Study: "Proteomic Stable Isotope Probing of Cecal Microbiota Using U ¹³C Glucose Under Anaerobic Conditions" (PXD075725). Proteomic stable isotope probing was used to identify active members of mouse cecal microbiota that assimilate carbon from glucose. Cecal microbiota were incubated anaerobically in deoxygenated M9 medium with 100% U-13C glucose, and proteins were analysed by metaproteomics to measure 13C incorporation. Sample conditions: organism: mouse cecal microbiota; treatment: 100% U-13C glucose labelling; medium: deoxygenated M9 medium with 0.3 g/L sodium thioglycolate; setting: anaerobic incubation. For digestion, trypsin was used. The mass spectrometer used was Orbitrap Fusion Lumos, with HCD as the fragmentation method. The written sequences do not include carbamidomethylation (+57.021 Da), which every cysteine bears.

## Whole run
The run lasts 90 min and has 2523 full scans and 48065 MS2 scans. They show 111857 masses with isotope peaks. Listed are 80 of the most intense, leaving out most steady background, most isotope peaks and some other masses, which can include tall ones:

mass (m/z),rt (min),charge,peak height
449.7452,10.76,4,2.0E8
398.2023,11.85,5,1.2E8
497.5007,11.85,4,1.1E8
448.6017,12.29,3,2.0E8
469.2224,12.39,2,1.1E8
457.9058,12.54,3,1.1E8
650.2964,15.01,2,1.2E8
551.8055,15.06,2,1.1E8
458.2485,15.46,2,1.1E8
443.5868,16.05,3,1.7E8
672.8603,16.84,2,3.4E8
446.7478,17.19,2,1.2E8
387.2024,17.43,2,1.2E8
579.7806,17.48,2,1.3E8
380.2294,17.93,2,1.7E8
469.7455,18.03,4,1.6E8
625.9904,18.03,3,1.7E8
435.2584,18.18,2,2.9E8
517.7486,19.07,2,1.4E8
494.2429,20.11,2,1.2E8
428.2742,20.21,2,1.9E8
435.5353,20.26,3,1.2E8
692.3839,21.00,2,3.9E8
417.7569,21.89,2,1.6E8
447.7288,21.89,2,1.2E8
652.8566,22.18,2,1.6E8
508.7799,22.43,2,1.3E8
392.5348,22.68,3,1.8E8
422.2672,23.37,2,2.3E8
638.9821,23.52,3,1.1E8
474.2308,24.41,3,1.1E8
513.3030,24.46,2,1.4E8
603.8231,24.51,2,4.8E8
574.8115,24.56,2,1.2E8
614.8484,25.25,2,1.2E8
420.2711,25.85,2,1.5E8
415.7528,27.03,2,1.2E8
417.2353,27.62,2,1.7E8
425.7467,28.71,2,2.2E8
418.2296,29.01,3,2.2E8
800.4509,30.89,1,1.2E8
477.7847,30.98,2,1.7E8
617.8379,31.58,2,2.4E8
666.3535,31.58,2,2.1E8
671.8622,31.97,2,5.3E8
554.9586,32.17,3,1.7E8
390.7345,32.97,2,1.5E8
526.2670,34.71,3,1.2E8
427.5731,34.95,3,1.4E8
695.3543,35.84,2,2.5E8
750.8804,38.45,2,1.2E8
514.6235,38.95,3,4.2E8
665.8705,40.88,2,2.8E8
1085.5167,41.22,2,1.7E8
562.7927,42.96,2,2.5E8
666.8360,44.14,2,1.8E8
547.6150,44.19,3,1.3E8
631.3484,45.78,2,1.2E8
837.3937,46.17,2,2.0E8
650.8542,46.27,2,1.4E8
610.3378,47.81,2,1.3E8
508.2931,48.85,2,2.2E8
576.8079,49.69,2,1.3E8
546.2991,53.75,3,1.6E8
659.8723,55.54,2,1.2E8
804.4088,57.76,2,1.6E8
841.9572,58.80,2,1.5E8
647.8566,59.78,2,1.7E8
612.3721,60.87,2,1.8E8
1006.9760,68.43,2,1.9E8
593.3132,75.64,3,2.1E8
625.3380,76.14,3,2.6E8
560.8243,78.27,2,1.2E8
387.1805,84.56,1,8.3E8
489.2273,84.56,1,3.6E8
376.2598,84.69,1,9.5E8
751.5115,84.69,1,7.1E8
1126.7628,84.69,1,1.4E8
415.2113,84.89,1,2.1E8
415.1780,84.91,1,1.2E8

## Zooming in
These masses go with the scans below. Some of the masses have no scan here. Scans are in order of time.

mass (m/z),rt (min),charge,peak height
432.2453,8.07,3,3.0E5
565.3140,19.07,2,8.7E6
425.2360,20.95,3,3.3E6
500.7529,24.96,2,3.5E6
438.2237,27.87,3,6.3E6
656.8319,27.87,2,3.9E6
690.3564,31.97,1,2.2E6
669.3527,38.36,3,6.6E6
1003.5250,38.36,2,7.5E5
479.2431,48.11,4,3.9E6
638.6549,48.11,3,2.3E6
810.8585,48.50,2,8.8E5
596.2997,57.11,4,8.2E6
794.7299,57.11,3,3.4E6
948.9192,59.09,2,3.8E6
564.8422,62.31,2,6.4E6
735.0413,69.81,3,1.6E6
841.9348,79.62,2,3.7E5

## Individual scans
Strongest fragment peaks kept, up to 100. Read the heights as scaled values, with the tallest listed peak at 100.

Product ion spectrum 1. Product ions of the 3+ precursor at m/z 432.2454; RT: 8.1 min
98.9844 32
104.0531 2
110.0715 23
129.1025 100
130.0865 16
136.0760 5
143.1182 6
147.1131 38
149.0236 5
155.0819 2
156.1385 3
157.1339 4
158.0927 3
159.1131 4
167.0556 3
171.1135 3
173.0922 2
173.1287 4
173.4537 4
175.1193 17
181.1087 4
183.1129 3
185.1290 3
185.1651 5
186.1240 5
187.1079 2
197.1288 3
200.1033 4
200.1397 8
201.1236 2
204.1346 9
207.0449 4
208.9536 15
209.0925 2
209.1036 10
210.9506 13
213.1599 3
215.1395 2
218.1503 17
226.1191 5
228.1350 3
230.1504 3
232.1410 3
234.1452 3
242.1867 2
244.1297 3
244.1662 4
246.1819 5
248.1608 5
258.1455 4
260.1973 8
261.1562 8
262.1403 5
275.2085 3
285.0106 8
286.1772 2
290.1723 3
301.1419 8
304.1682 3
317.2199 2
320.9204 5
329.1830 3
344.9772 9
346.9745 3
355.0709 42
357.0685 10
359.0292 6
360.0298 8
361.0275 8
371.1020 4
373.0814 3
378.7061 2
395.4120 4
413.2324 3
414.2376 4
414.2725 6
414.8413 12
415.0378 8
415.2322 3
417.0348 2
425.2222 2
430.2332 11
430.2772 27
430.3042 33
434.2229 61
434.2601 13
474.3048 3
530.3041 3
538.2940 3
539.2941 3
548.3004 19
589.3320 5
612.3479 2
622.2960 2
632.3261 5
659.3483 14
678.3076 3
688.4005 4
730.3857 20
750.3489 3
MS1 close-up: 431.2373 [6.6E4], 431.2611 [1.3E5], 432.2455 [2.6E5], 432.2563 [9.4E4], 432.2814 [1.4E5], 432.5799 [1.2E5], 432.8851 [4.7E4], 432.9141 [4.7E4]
Identified fragments: y1 +K at 147.11 | y2 +K at 275.21 | y5 +AGA at 474.30 | y6 +D at 589.33 | y7 +V at 688.40 | y8++ +H at 413.23 | y11++ +AQA at 548.30 | y12++ +K at 612.35 | b2 +AK at 200.14 | b6++ at 304.17 | y1-H2O at 129.10 | y1-NH3 at 130.09 | y11-H2O++ at 539.29 | b2-NH3 at 183.11 | imm(H) at 110.07
Assignment: AKAQAHVDAGAKK - 0.99

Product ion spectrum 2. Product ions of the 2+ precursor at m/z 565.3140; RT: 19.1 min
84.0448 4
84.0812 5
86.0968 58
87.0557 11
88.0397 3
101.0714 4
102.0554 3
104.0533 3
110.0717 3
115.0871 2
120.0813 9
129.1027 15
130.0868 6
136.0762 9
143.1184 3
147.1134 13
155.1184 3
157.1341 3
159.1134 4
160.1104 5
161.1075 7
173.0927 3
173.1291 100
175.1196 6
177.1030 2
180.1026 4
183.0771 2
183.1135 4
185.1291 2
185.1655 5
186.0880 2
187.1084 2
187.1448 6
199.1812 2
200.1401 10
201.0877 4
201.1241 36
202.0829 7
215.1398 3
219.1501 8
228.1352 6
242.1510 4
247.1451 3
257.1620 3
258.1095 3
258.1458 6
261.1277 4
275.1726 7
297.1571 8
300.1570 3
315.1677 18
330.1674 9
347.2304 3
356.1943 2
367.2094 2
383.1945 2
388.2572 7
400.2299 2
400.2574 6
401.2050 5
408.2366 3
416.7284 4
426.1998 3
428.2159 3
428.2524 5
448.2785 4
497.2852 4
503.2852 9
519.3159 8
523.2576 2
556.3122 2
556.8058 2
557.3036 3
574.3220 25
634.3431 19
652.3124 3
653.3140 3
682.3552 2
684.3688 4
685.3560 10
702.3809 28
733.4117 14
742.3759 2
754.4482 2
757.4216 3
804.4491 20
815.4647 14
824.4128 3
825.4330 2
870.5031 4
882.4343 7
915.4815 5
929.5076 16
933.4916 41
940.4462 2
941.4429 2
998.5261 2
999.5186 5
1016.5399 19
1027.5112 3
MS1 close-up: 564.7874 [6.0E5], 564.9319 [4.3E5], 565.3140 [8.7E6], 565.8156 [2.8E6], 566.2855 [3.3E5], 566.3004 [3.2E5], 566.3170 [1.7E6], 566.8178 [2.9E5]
Identified fragments: y1 +K at 147.11 | y2 +Q at 275.17 | y3 +I at 388.26 | y4 +D at 503.29 | y5 +A at 574.32 | y6 +Q at 702.38 | y7 +L at 815.46 | y7++ at 408.24 | y8 +N at 929.51 | y9 +S at 1016.54 | b2 +IS at 201.12 | b3 +N at 315.17 | b4 +L at 428.25 | b5 +Q at 556.31 | b7 +AD at 742.38 | y1-H2O at 129.10 | y1-NH3 at 130.09 | y2-H2O at 257.16 | y2-NH3 at 258.15 | y6-H2O at 684.37 | y6-NH3 at 685.36 | y9-H2O at 998.53 | y9-NH3 at 999.52 | b2-H2O at 183.11 | b3-H2O at 297.16 | a2 at 173.13 | a4 at 400.26 | parent-NH3++ at 556.81 | internal NL-CO at 200.14 | internal SN at 202.08 | internal NL at 228.14 | internal LQ at 242.15 | internal ADI at 300.16 | internal NLQ at 356.19 | internal LQAD at 428.22 | imm(Q-NH3) at 84.04 | imm(K-NH3) at 84.08 | imm(L/I) at 86.10 | imm(N) at 87.06 | imm(D) at 88.04 | imm(Q) at 101.07 | parent-NH3++ iso1 at 557.30
Assignment: ISNLQADIQK - 0.99

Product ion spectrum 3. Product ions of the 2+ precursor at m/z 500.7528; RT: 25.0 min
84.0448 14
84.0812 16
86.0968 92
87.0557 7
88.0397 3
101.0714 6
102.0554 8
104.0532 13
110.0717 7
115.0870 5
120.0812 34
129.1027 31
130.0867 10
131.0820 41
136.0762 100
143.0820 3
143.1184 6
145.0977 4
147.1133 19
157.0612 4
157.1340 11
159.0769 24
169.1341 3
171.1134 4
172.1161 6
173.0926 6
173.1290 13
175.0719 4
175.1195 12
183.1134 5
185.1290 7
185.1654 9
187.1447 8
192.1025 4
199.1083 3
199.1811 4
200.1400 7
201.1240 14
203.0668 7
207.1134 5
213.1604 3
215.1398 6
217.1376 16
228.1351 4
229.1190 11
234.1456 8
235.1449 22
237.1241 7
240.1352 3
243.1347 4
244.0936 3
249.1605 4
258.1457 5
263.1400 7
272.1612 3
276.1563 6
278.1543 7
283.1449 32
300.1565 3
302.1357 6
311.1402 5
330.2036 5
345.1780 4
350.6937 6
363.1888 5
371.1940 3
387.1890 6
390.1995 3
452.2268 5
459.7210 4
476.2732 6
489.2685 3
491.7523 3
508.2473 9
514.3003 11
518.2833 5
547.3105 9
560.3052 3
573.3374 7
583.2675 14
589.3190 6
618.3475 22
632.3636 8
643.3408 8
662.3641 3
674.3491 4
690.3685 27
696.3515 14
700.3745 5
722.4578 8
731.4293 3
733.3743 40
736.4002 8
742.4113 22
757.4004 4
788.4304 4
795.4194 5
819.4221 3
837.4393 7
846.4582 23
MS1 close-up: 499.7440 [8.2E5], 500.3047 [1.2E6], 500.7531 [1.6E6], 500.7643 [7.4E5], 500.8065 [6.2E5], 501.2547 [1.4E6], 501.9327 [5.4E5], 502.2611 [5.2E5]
Identified fragments: y1 +K at 147.11 | y2 +E at 276.16 | y4 +LE at 518.28 | y5 +A at 589.32 | y6 +T at 690.37 | y7 +F at 837.44 | b2 +YF at 311.14 | y1-H2O at 129.10 | y1-NH3 at 130.09 | y2-H2O at 258.15 | y3-H2O at 387.19 | y7-H2O at 819.42 | a2 at 283.14 | parent-H2O++ at 491.75 | imm(E-H2O) at 84.04 | imm(K-NH3) at 84.08 | imm(L/I) at 86.10 | imm(E) at 102.06 | imm(F) at 120.08 | imm(Y) at 136.08
Assignment: YFTALEEK - 0.99

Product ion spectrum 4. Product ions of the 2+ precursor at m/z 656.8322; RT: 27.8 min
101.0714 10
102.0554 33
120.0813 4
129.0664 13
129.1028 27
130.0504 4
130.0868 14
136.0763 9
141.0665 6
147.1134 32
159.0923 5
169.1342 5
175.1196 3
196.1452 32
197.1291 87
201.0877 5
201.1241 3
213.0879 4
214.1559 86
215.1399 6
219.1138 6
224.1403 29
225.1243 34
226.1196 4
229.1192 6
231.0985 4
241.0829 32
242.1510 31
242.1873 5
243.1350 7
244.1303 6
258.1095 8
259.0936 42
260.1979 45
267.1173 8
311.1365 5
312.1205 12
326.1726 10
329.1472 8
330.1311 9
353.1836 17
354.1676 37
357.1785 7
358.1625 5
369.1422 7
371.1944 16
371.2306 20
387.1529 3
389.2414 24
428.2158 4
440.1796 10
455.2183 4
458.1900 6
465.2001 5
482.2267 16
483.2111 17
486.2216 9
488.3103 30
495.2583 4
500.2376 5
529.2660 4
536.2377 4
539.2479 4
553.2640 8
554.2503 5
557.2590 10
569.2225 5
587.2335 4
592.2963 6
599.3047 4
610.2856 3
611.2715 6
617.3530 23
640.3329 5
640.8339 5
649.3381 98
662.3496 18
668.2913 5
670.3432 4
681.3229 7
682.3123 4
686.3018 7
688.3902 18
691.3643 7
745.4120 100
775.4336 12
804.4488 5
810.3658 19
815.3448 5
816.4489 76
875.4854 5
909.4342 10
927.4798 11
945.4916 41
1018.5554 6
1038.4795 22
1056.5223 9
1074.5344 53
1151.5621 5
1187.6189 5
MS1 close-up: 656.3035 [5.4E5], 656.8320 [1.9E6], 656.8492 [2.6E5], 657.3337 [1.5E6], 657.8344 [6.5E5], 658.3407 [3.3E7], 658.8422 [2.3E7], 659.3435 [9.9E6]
Identified fragments: y1 +R at 175.12 | y6 at 662.35 | y7 +I at 775.43 | y9 +DK at 1018.56 | b8-NH3++ at 482.23 | a2 at 267.12 | imm(E) at 102.06 | imm(Y) at 136.08
Assignment: YMDKISEITGR - 0.90

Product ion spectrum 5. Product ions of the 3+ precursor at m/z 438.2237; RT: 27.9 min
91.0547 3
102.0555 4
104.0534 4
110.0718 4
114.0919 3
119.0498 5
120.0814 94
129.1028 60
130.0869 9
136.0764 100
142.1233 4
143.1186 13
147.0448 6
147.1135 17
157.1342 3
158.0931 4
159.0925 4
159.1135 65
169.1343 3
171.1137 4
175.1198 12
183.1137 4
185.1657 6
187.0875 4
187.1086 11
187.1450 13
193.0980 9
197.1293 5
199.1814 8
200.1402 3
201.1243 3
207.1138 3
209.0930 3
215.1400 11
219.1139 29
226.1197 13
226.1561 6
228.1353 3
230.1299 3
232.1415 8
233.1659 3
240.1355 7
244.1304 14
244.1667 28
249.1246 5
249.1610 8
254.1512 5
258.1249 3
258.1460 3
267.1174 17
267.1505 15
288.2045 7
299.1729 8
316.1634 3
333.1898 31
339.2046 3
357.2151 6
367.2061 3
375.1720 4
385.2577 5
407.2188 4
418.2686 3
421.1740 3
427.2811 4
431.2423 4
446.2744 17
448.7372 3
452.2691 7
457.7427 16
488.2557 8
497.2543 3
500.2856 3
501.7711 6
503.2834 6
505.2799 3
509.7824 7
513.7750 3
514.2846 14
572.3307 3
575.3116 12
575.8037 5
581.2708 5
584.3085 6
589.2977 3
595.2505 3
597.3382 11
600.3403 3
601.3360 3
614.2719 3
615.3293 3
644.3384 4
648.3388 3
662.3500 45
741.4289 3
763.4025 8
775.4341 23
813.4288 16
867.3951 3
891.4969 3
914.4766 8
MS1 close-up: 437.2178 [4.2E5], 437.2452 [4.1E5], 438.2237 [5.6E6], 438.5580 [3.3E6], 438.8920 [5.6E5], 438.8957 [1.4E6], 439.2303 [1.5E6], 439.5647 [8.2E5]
The same neutral mass as scan 4, at another charge and at about the same time. The peaks in common include that scan's y1, y6 and y7.
Identified fragments: y1 +R at 175.12 | y2 +G at 232.14 | y3 +T at 333.19 | y4 +I at 446.27 | y5 +E at 575.31 | y6 +S at 662.35 | y7 +I at 775.43 | y8++ +K at 452.27 | y9++ +D at 509.78 | b7 at 867.40 | y1-NH3 at 158.09 | y3-NH3 at 316.16 | y6-H2O at 644.34 | a2 at 267.12 | internal DKI at 357.22 | internal MDK at 375.17 | internal MDKI at 488.26 | imm(E) at 102.06 | imm(M) at 104.05 | imm(Y) at 136.08
Assignment: YMDKISEITGR - 0.99

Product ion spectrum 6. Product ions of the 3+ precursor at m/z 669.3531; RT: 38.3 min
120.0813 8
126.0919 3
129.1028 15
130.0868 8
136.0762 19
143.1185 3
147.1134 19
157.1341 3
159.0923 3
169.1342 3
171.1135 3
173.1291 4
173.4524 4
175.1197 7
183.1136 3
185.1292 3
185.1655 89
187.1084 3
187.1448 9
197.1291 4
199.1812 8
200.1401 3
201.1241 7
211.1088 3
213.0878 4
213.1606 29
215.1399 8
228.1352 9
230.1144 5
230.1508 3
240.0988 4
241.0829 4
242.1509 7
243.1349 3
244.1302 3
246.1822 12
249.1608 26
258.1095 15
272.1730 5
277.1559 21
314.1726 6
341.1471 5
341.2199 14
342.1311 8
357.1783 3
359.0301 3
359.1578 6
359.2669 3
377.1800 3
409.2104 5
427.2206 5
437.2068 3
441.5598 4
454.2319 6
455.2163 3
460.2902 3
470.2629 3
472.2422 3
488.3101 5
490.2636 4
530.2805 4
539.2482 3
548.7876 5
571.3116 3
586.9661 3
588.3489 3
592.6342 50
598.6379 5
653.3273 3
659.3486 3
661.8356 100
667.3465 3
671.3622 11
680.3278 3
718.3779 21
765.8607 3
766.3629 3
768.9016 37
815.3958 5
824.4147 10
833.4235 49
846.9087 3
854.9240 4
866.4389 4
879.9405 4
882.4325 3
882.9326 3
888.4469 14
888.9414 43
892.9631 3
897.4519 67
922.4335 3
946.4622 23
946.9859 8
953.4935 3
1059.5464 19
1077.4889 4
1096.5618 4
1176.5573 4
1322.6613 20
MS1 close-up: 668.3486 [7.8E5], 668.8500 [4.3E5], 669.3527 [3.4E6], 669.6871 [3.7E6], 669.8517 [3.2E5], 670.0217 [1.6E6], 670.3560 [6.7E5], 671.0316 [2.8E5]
Identified fragments: y1 +K at 147.11 | y2 +V at 246.18 | y3 +I at 359.27 | y4 +E at 488.31 | y9 at 1096.56 | y9++ at 548.79 | y11 +PE at 1322.66 | y11++ at 661.84 | y12++ +L at 718.38 | y13++ +T at 768.90 | y14++ +E at 833.42 | y15++ +Q at 897.45 | y15+++ at 598.64 | y16++ +V at 946.99 | b2 +LV at 213.16 | b3 +Q at 341.22 | b4 +E at 470.26 | b5 +T at 571.31 | y1-H2O at 129.10 | y1-NH3 at 130.09 | y11-NH3++ at 653.33 | y14-H2O++ at 824.41 | y15-H2O++ at 888.45 | y15-NH3++ at 888.94 | b14-H2O++ at 815.40 | a2 at 185.17 | internal TL-CO at 187.14 | internal TL-H2O at 197.13 | internal VQ-CO at 200.14 | internal TL at 215.14 | internal VQ at 228.14 | internal QE-CO at 230.11 | internal QE-H2O at 240.10 | internal EI at 243.13 | internal QE at 258.11 | internal QET-H2O at 341.15 | internal VQE at 357.18 | internal QET at 359.16 | internal LPES at 427.22 | internal QETL at 472.24 | imm(Y) at 136.08
Assignment: LVQETLPESSYRDEIVK - 0.99
Another precursor seems to contribute: IYIGGNEVLSDR (2+), giving y1 at 175.12 | b2 at 277.16 | y3 at 377.18 | y4 at 490.26 | y9 at 946.46 | y10 at 1059.55

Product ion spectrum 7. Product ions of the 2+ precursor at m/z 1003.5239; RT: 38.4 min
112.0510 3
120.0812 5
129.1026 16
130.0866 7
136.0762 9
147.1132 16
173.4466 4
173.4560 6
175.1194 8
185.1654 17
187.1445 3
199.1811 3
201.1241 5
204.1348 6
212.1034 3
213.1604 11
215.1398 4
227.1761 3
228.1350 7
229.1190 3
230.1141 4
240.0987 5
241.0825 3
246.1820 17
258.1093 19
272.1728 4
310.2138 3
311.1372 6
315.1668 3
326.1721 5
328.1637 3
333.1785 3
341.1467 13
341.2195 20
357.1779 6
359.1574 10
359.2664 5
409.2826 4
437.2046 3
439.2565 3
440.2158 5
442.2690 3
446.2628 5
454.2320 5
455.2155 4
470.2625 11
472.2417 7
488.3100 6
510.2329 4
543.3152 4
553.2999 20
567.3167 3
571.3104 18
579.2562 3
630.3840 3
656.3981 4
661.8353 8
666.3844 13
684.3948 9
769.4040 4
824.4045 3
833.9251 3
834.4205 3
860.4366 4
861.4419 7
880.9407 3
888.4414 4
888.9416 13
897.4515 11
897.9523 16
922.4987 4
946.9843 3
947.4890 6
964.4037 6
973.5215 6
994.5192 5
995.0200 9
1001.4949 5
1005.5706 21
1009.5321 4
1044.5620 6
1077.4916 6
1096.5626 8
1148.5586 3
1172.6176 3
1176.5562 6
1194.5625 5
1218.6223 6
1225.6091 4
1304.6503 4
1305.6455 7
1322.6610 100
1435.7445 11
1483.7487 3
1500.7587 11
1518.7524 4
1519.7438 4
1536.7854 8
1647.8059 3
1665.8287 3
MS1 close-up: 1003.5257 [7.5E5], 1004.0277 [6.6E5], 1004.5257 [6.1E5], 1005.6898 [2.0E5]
Same neutral mass as scan 6, in a different charge state and at about the same time. Recurring here: that scan's y2, y3, y4, y9, y11, y11++, y15++ and y16++.
Identified fragments: y1 +K at 147.11 | y2 +V at 246.18 | y3 +I at 359.27 | y4 +E at 488.31 | y7 +YRD at 922.50 | y8 +S at 1009.53 | y9 +S at 1096.56 | y10 +E at 1225.61 | y11 +P at 1322.66 | y11++ at 661.84 | y12 +L at 1435.74 | y13 +T at 1536.79 | y14 +E at 1665.83 | y15++ +Q at 897.45 | y16++ +V at 946.98 | b2 +LV at 213.16 | b3 +Q at 341.22 | b4 +E at 470.26 | b5 +T at 571.31 | b6 +L at 684.39 | b13 at 1518.75 | b14++ +E at 824.40 | b15++ +I at 880.94 | y1-H2O at 129.10 | y1-NH3 at 130.09 | y11-H2O at 1304.65 | y11-NH3 at 1305.65 | y15-H2O++ at 888.44 | y15-NH3++ at 888.94 | b5-H2O at 553.30 | b6-H2O at 666.38 | a2 at 185.17 | a4 at 442.27 | a5 at 543.32 | a6 at 656.40 | parent-H2O++ at 994.52 | parent-NH3++ at 995.02 | internal TL-CO at 187.14 | internal TL at 215.14 | internal VQ at 228.14 | internal QE-CO at 230.11 | internal QE-H2O at 240.10 | internal QE at 258.11 | internal QET-H2O at 341.15 | internal VQE at 357.18 | internal QET at 359.16 | internal QETL at 472.24 | imm(Y) at 136.08 | y15++ iso1 at 897.95 | y16++ iso1 at 947.49 | b13 iso1 at 1519.74
Assignment: LVQETLPESSYRDEIVK - 0.99

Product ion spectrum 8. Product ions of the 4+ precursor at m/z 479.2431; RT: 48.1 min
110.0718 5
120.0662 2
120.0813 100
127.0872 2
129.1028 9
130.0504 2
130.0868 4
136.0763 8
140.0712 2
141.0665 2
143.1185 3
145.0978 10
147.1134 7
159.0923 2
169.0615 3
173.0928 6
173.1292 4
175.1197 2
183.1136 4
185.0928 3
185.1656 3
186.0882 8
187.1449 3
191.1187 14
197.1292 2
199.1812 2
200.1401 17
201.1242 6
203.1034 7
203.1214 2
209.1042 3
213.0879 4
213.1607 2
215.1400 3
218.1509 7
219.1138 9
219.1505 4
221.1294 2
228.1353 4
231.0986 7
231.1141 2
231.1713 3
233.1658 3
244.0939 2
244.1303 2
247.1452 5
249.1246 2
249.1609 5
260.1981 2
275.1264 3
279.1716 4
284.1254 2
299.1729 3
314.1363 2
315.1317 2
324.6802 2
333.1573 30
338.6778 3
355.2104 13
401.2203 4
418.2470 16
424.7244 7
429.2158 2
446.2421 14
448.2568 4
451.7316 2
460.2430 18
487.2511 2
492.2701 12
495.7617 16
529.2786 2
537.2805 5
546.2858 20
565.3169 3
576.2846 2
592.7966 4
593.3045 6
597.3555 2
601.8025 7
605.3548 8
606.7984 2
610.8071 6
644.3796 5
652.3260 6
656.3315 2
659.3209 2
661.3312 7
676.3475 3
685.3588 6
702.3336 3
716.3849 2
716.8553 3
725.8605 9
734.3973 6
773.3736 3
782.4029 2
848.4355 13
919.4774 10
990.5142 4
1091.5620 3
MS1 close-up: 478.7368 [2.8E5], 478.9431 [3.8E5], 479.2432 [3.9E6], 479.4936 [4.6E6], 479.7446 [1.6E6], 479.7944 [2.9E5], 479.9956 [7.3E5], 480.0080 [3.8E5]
Identified fragments: y1 +K at 147.11 | y2 +A at 218.15 | y3 +H at 355.21 | y4 +H at 492.27 | y5 +L at 605.35 | y6 +E at 734.40 | y7 +N at 848.44 | y7++ at 424.72 | y8 +A at 919.48 | y8++ at 460.24 | y9 +A at 990.51 | y9++ at 495.76 | y10 +T at 1091.56 | y10++ at 546.29 | y11++ +E at 610.81 | y12++ +T at 661.33 | b2 +FA at 219.11 | b3 +N at 333.16 | b4 +I at 446.24 | y1-H2O at 129.10 | y1-NH3 at 130.09 | y2-H2O at 200.14 | y2-NH3 at 201.12 | y6-H2O at 716.38 | y8-NH3++ at 451.73 | y9-NH3++ at 487.25 | y10-H2O++ at 537.28 | y11-H2O++ at 601.80 | y12-H2O++ at 652.33 | y13-H2O++ at 725.86 | y14-H2O++ at 782.40 | b4-NH3 at 429.22 | b5-NH3 at 576.28 | b6-H2O at 676.35 | a2 at 191.12 | a4 at 418.25 | internal TA-CO at 145.10 | internal TA at 173.09 | internal AN at 186.09 | internal TE-CO at 203.10 | internal HA at 209.10 | internal TE-H2O at 213.09 | internal FT-CO at 221.13 | internal NI at 228.14 | internal TE at 231.10 | internal FT-H2O at 231.11 | internal NE at 244.09 | internal TAA at 244.13 | internal FT at 249.12 | internal HH at 275.13 | internal ANI at 299.17 | internal ANE at 315.13 | imm(H) at 110.07 | imm(F) at 120.08
Assignment: FANIFTETAANELHHAK - 0.99

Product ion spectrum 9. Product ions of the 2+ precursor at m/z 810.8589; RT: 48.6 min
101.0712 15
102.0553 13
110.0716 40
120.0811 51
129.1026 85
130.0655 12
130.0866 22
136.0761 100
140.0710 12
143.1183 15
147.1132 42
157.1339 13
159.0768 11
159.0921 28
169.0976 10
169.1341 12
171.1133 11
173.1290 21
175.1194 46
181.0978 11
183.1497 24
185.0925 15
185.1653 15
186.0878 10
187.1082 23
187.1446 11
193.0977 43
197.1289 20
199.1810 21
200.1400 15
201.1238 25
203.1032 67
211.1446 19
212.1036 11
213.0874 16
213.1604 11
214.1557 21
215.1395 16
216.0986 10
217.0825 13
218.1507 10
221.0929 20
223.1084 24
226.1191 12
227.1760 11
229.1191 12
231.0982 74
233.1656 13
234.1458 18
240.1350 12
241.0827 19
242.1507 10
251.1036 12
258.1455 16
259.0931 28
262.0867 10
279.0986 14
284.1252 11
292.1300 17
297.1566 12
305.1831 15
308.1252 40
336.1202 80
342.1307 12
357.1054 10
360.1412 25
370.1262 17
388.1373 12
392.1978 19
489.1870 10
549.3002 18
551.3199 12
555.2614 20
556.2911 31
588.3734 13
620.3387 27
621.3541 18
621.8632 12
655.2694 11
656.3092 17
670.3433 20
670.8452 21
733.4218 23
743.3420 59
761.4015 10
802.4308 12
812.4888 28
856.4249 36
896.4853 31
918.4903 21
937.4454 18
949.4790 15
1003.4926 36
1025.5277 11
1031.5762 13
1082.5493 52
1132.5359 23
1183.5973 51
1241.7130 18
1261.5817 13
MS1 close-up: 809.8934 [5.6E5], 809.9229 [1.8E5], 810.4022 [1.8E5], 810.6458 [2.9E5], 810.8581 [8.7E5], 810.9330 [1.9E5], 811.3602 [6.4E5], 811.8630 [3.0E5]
Identified fragments: y1 +K at 147.11 | y3 +NM at 392.20 | y4 +Y at 555.26 | y5 +T at 656.31 | y6 +S at 743.34 | y7 +L at 856.42 | y8 +F at 1003.49 | y9 +E at 1132.54 | y10 +E at 1261.58 | b2 +TE at 231.10 | b3 +E at 360.14 | b4 +E at 489.19 | y1-H2O at 129.10 | y1-NH3 at 130.09 | b2-H2O at 213.09 | b3-H2O at 342.13 | a2 at 203.10 | internal EEE-H2O at 370.13 | internal EEE at 388.14 | imm(E) at 102.06 | imm(F) at 120.08 | imm(Y) at 136.08
Assignment: TEEEEFLSTYNMK - 0.99
Another precursor seems to contribute: GYDVTGEYLASSSLR (2+), giving y1 at 175.12 | b2 at 221.09 | b3 at 336.12 | y5 at 549.30 | y6 at 620.34 | y7 at 733.42 | y8 at 896.49 | y9 at 1025.53 | y10 at 1082.55 | y11 at 1183.60

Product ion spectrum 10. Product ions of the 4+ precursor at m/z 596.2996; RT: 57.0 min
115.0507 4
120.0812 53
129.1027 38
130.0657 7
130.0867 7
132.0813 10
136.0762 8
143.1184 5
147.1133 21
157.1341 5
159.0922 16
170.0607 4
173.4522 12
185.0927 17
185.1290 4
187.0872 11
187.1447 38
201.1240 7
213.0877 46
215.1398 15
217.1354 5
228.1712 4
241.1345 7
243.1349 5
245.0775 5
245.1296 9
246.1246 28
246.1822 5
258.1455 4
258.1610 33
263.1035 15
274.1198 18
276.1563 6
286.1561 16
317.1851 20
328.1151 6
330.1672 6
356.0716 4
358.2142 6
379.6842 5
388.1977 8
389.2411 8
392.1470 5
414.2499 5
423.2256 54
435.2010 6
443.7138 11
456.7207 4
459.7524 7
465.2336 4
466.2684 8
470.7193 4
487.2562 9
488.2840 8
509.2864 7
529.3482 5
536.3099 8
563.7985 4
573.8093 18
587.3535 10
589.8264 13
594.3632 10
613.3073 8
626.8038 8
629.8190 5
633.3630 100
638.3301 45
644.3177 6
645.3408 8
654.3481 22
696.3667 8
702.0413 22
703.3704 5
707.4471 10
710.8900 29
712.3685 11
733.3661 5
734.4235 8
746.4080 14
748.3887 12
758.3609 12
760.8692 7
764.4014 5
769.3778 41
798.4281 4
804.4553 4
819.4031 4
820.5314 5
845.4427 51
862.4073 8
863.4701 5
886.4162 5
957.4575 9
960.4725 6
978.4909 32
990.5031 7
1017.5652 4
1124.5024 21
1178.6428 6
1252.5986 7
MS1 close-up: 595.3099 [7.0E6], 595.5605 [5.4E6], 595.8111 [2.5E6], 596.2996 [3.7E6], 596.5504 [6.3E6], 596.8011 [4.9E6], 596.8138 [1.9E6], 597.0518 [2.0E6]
Identified fragments: y1 +K at 147.11 | y2 +E at 276.16 | y3 +L at 389.24 | y4 +F at 536.31 | y5 +P at 633.36 | y5++ at 317.19 | y6 +D at 748.39 | y7 +P at 845.44 | y7++ at 423.23 | y8 +D at 960.47 | b2 +WV at 286.16 | b3 +K at 414.25 | b7 at 804.46 | b8++ +N at 459.75 | b9 +V at 1017.57 | b9++ at 509.29 | b10++ +E at 573.81 | b11++ +E at 638.33 | b13++ +FD at 769.38 | y1-H2O at 129.10 | y1-NH3 at 130.09 | y2-H2O at 258.15 | b11-NH3++ at 629.82 | b13-NH3++ at 760.87 | a2 at 258.16 | internal DP-CO at 185.09 | internal DP at 213.09 | internal LE-CO at 215.14 | internal PF-CO at 217.14 | internal VK at 228.17 | internal LE at 243.13 | internal PF at 245.13 | internal FD at 263.10 | internal DPD at 328.12 | internal PFL at 358.21 | internal EFD at 392.15 | internal PFLE at 487.26 | imm(F) at 120.08 | imm(W) at 159.09
Assignment: WVKPGVHNVEEFDPDPFLEK - 0.99
Another precursor seems to contribute: SWDRVNQALENDEIIKGYVK (4+), giving y2 at 246.18 | b2 at 274.12 | y4 at 466.27 | y5 at 594.36 | b5 at 644.32 | y6 at 707.45 | b6 at 758.36 | y7 at 820.53 | b7 at 886.42 | b8 at 957.46 | y10 at 1178.64

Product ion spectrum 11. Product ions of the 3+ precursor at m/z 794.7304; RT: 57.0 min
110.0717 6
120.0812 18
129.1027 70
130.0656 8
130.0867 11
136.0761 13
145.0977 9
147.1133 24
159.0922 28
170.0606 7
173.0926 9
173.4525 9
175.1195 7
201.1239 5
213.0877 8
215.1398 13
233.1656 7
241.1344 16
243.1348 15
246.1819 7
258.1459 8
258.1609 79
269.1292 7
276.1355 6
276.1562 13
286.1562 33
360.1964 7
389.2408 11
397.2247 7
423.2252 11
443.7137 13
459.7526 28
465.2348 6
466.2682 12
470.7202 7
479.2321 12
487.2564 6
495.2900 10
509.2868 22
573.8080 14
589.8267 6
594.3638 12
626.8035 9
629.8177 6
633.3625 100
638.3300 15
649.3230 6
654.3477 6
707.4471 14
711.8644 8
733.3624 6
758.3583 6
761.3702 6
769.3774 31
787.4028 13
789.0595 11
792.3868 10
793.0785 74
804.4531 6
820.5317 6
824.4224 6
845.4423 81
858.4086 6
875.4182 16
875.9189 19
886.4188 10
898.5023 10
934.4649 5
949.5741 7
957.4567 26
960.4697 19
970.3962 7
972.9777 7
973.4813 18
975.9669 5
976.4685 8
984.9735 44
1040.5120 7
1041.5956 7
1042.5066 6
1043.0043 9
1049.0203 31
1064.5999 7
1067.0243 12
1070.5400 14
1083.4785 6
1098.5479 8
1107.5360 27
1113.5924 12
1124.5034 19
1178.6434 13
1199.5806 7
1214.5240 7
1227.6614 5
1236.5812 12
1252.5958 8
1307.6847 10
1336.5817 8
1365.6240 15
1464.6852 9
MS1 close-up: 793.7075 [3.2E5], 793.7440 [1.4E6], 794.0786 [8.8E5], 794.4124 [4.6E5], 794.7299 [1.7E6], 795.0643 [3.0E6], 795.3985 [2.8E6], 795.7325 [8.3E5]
Same neutral mass as scan 10, in a different charge state and at about the same time. Shared peaks include scan 10's b13++, y1, y2, y3, y5, y7, y7++ and y8.
Identified fragments: y1 +K at 147.11 | y2 +E at 276.16 | y3 +L at 389.24 | y5 +PF at 633.36 | y7 +PD at 845.44 | y7++ at 423.23 | y8 +D at 960.47 | y9 +F at 1107.54 | y10 +E at 1236.58 | y11 +E at 1365.62 | y12 +V at 1464.69 | y14++ +HN at 858.41 | y17++ +PGV at 984.97 | y18++ +K at 1049.02 | y19++ +V at 1098.55 | b2 +WV at 286.16 | b7 at 804.45 | b8++ +N at 459.75 | b9++ +V at 509.29 | b10++ +E at 573.81 | b11++ +E at 638.33 | b12++ +F at 711.86 | b13++ +D at 769.38 | b15++ +PD at 875.42 | y1-H2O at 129.10 | y1-NH3 at 130.09 | y2-H2O at 258.15 | y17-H2O++ at 975.97 | y17-NH3++ at 976.47 | y18-NH3++ at 1040.51 | b3-NH3 at 397.22 | b11-NH3++ at 629.82 | a2 at 258.16 | parent-NH3+++ at 789.06 | internal DP at 213.09 | internal LE-CO at 215.14 | internal LE at 243.13 | internal PFLE at 487.26 | imm(H) at 110.07 | imm(F) at 120.08 | imm(W) at 159.09 | b15++ iso1 at 875.92
Assignment: WVKPGVHNVEEFDPDPFLEK - 0.99

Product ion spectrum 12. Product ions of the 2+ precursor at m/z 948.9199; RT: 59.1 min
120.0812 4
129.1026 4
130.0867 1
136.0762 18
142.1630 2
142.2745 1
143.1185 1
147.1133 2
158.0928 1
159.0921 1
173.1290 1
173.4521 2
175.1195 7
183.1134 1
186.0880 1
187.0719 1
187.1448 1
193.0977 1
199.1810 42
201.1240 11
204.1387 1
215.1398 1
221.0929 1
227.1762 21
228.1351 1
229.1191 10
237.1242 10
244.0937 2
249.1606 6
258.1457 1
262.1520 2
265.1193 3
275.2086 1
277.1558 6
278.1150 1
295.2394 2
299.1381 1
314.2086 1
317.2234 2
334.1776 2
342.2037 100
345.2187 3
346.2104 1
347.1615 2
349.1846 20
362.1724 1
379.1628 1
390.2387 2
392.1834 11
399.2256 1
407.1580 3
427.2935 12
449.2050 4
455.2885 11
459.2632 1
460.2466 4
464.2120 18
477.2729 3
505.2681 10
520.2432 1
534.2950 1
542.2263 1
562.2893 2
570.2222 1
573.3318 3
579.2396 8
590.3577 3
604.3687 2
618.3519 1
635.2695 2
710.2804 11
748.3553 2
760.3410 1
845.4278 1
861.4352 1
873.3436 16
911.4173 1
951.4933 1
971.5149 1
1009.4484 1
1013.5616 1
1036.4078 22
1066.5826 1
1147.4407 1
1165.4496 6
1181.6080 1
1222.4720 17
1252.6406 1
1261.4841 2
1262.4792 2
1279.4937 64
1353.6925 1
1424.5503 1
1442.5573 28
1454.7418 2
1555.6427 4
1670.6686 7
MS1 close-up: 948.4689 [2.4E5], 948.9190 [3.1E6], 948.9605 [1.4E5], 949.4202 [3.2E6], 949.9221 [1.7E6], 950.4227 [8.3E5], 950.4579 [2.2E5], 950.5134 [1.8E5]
Identified fragments: y1 +R at 175.12 | y2 +S at 262.15 | y3 +S at 349.18 | y4 +D at 464.21 | y5 +D at 579.24 | y6 +M at 710.28 | y7 +Y at 873.34 | y8 +Y at 1036.41 | y9 +E at 1165.45 | y10 +G at 1222.47 | y11 +G at 1279.49 | y12 +Y at 1442.56 | y13 +L at 1555.64 | y14 +D at 1670.67 | b2 +II at 227.18 | b3 +D at 342.20 | b4 +L at 455.29 | b5 +Y at 618.35 | b8 +GGE at 861.44 | y1-NH3 at 158.09 | y9-H2O at 1147.44 | y11-H2O at 1261.48 | y12-H2O at 1424.55 | a2 at 199.18 | a3 at 314.21 | a4 at 427.29 | a5 at 590.36 | internal GE at 187.07 | internal YG-CO at 193.10 | internal ID-CO at 201.12 | internal YG at 221.09 | internal ID at 229.12 | internal GGE at 244.09 | internal LY-CO at 249.16 | internal LY at 277.16 | internal YGG at 278.12 | internal LYG at 334.18 | internal DLY at 392.18 | internal YGGE at 407.16 | internal DLYG at 449.21 | internal IDLY at 505.27 | imm(Y) at 136.08 | y11-H2O iso1 at 1262.48
Assignment: IIDLYGGEYYMDDSSR - 0.99

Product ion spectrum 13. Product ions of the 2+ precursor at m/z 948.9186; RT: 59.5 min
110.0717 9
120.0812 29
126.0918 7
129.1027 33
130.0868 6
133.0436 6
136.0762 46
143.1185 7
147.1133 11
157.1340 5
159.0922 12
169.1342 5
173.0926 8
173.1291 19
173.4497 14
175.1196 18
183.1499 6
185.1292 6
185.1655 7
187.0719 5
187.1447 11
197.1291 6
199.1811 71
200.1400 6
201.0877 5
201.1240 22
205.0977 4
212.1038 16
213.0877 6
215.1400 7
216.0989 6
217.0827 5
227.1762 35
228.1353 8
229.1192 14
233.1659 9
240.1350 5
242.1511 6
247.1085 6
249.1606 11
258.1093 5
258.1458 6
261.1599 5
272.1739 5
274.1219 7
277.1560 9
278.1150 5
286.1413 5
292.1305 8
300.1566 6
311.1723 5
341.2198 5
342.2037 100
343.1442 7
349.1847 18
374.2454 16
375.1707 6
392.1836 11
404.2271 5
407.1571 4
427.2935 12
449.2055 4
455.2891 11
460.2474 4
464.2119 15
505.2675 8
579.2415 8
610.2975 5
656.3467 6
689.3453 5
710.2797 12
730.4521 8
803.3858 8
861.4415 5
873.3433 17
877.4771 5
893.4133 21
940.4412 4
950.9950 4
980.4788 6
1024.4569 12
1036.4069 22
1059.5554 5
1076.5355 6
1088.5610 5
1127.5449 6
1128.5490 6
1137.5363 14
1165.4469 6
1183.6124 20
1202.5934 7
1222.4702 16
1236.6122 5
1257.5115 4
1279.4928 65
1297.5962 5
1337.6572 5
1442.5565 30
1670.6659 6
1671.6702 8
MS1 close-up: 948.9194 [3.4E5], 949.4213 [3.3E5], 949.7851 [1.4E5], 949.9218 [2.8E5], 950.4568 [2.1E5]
The same precursor as scan 12 and at about the same time. The peaks in common include scan 12's y6, y7, y8, y9, y10, y11, y12 and y14.
Identified fragments: y1 +R at 175.12 | y3 +SS at 349.18 | y4 +D at 464.21 | y5 +D at 579.24 | y6 +M at 710.28 | y7 +Y at 873.34 | y8 +Y at 1036.41 | y9 +E at 1165.45 | y10 +G at 1222.47 | y11 +G at 1279.49 | y12 +Y at 1442.56 | y14 +DL at 1670.67 | b2 +II at 227.18 | b3 +D at 342.20 | b4 +L at 455.29 | b8 at 861.44 | a2 at 199.18 | a4 at 427.29 | internal GE at 187.07 | internal ID-CO at 201.12 | internal ID at 229.12 | internal LY-CO at 249.16 | internal LY at 277.16 | internal YGG at 278.12 | internal DLY at 392.18 | internal YGGE at 407.16 | internal DLYG at 449.21 | internal IDLY at 505.27 | imm(Y) at 136.08 | y14 iso1 at 1671.67
Assignment: IIDLYGGEYYMDDSSR - 0.99

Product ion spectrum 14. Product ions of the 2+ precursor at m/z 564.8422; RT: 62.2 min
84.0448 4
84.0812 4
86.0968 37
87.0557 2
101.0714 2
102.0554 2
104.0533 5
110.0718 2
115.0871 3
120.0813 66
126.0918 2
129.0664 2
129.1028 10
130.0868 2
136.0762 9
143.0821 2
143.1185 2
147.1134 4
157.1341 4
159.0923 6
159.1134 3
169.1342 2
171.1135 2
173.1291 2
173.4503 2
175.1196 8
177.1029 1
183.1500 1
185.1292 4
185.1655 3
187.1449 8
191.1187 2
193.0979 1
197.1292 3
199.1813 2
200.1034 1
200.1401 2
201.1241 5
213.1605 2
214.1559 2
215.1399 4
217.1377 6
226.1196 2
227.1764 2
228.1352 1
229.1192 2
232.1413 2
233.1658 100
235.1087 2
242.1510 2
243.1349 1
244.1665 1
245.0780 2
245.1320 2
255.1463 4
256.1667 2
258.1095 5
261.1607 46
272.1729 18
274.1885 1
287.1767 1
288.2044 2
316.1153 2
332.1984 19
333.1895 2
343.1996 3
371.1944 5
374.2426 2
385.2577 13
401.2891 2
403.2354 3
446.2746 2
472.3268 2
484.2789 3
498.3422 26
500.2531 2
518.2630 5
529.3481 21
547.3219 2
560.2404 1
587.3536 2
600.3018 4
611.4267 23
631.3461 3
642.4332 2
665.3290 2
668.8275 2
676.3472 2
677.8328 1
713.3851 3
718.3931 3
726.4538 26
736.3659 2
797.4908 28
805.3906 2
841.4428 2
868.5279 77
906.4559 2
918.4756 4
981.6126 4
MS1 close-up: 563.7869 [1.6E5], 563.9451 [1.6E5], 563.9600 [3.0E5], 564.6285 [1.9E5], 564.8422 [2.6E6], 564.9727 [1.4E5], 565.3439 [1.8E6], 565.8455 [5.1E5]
Identified fragments: y1 +R at 175.12 | y2 +P at 272.17 | y3 +I at 385.26 | y4 +I at 498.34 | y5 +I at 611.43 | y6 +D at 726.45 | y7 +A at 797.49 | y8 +A at 868.53 | y9 +L at 981.61 | b2 +FL at 261.16 | b3 +A at 332.20 | b4 +A at 403.24 | b5 +D at 518.26 | b6 +I at 631.35 | y2-NH3 at 255.15 | b5-H2O at 500.25 | a2 at 233.17 | internal AA-CO at 115.09 | internal AA at 143.08 | internal LA-CO at 157.13 | internal LA at 185.13 | internal II-CO at 199.18 | internal DI-CO at 201.12 | internal II at 227.18 | internal DI at 229.12 | internal LAA at 256.17 | internal AAD at 258.11 | internal LAAD at 371.19 | imm(L/I) at 86.10 | imm(F) at 120.08
Assignment: FLAADIIIPR - 0.99

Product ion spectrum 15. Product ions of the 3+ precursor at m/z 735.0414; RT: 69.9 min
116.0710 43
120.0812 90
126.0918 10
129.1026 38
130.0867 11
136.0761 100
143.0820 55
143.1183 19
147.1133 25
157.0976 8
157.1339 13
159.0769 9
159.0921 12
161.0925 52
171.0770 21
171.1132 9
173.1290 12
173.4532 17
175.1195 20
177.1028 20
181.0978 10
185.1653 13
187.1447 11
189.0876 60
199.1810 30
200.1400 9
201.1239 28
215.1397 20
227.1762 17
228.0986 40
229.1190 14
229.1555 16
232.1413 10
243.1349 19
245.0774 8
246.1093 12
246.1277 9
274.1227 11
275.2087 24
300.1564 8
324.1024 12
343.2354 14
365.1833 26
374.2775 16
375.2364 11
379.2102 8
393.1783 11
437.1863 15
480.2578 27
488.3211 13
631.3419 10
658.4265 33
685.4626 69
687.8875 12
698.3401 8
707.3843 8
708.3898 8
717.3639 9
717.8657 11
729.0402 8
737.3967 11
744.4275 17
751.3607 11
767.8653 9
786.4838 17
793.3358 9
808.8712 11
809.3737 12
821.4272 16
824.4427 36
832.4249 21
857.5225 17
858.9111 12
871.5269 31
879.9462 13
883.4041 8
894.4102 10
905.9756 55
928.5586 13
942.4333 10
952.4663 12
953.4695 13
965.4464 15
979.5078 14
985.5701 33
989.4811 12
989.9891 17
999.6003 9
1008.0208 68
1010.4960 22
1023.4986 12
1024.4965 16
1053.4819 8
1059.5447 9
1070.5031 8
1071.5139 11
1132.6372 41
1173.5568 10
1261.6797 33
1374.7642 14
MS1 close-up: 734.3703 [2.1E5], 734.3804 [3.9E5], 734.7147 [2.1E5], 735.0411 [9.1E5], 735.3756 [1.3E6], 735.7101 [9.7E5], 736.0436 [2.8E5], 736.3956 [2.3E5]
Identified fragments: y1 +K at 147.11 | y2 +K at 275.21 | y3 +V at 374.28 | y6 +PTI at 685.46 | y6++ at 343.24 | y8 +GE at 871.53 | y9 +N at 985.57 | y10 +F at 1132.64 | y11 +E at 1261.68 | y11++ at 631.34 | y12 +L at 1374.76 | y12++ at 687.89 | y13++ +L at 744.43 | y14++ +C at 824.44 | y15++ +Y at 905.98 | y16++ +F at 979.51 | y17++ +G at 1008.02 | b2 +ST at 189.09 | b3 +G at 246.11 | b4 +F at 393.18 | b8 at 942.43 | y1-H2O at 129.10 | y1-NH3 at 130.09 | b2-H2O at 171.08 | b3-H2O at 228.10 | b9-H2O at 1053.48 | a2 at 161.09 | a4 at 365.18 | parent-H2O+++ at 729.04 | internal TG at 159.08 | internal TI-CO at 187.14 | internal LL-CO at 199.18 | internal TI at 215.14 | internal LL at 227.18 | internal LE at 243.13 | internal CL-CO at 246.13 | internal CL at 274.12 | internal YC at 324.10 | internal YCL at 437.19 | imm(F) at 120.08 | imm(Y) at 136.08
Assignment: STGFYCLLEFNGEPTIVKK - 0.99

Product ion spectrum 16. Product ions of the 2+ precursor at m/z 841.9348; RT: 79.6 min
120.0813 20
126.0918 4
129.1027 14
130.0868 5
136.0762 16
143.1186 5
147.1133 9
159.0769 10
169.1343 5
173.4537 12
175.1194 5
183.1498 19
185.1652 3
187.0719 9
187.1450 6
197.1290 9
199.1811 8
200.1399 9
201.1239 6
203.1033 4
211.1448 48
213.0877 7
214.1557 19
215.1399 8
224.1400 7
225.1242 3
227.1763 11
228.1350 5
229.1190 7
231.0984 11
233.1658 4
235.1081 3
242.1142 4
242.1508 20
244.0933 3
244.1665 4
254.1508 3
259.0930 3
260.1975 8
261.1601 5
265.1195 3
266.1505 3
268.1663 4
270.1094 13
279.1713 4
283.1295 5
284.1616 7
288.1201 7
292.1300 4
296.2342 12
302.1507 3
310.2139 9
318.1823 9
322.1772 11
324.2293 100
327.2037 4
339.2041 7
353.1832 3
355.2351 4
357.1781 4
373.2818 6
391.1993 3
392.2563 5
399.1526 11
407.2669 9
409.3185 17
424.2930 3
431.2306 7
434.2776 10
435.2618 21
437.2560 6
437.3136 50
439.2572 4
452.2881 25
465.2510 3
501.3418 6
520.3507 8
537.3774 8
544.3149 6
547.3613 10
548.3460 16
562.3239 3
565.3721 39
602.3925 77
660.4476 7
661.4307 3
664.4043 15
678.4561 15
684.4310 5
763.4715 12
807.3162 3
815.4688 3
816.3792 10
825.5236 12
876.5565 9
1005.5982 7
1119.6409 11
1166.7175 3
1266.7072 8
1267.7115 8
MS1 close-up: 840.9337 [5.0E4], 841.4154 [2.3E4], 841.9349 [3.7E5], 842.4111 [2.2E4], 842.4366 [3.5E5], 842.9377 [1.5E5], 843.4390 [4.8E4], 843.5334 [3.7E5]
Identified fragments: y1 +K at 147.11 | y2 +L at 260.20 | y3 +I at 373.28 | y4 +Q at 501.34 | y5 +Y at 664.40 | y6 +V at 763.47 | y7 +I at 876.56 | y8 +E at 1005.60 | y9 +N at 1119.64 | y10 +F at 1266.71 | b2 +DA at 187.07 | b3 +T at 288.12 | b7 at 807.32 | y1-H2O at 129.10 | y1-NH3 at 130.09 | b3-H2O at 270.11 | b4-H2O at 399.15 | a2 at 159.08 | imm(F) at 120.08 | imm(Y) at 136.08 | y10 iso1 at 1267.71
Assignment: DATEFNEIVYQILK - 0.99

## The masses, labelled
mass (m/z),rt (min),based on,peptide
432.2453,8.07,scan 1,AKAQAHVDAGAKK
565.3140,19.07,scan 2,ISNLQADIQK
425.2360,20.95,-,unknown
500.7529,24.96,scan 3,YFTALEEK
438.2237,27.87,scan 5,YMDKISEITGR
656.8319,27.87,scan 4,YMDKISEITGR
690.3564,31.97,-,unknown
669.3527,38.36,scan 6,LVQETLPESSYRDEIVK
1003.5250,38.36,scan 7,LVQETLPESSYRDEIVK
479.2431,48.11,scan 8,FANIFTETAANELHHAK
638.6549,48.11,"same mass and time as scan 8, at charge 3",FANIFTETAANELHHAK
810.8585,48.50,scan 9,TEEEEFLSTYNMK
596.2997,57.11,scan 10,WVKPGVHNVEEFDPDPFLEK
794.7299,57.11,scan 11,WVKPGVHNVEEFDPDPFLEK
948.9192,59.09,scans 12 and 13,IIDLYGGEYYMDDSSR
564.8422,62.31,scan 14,FLAADIIIPR
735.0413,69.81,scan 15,STGFYCLLEFNGEPTIVKK
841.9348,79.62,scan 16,DATEFNEIVYQILK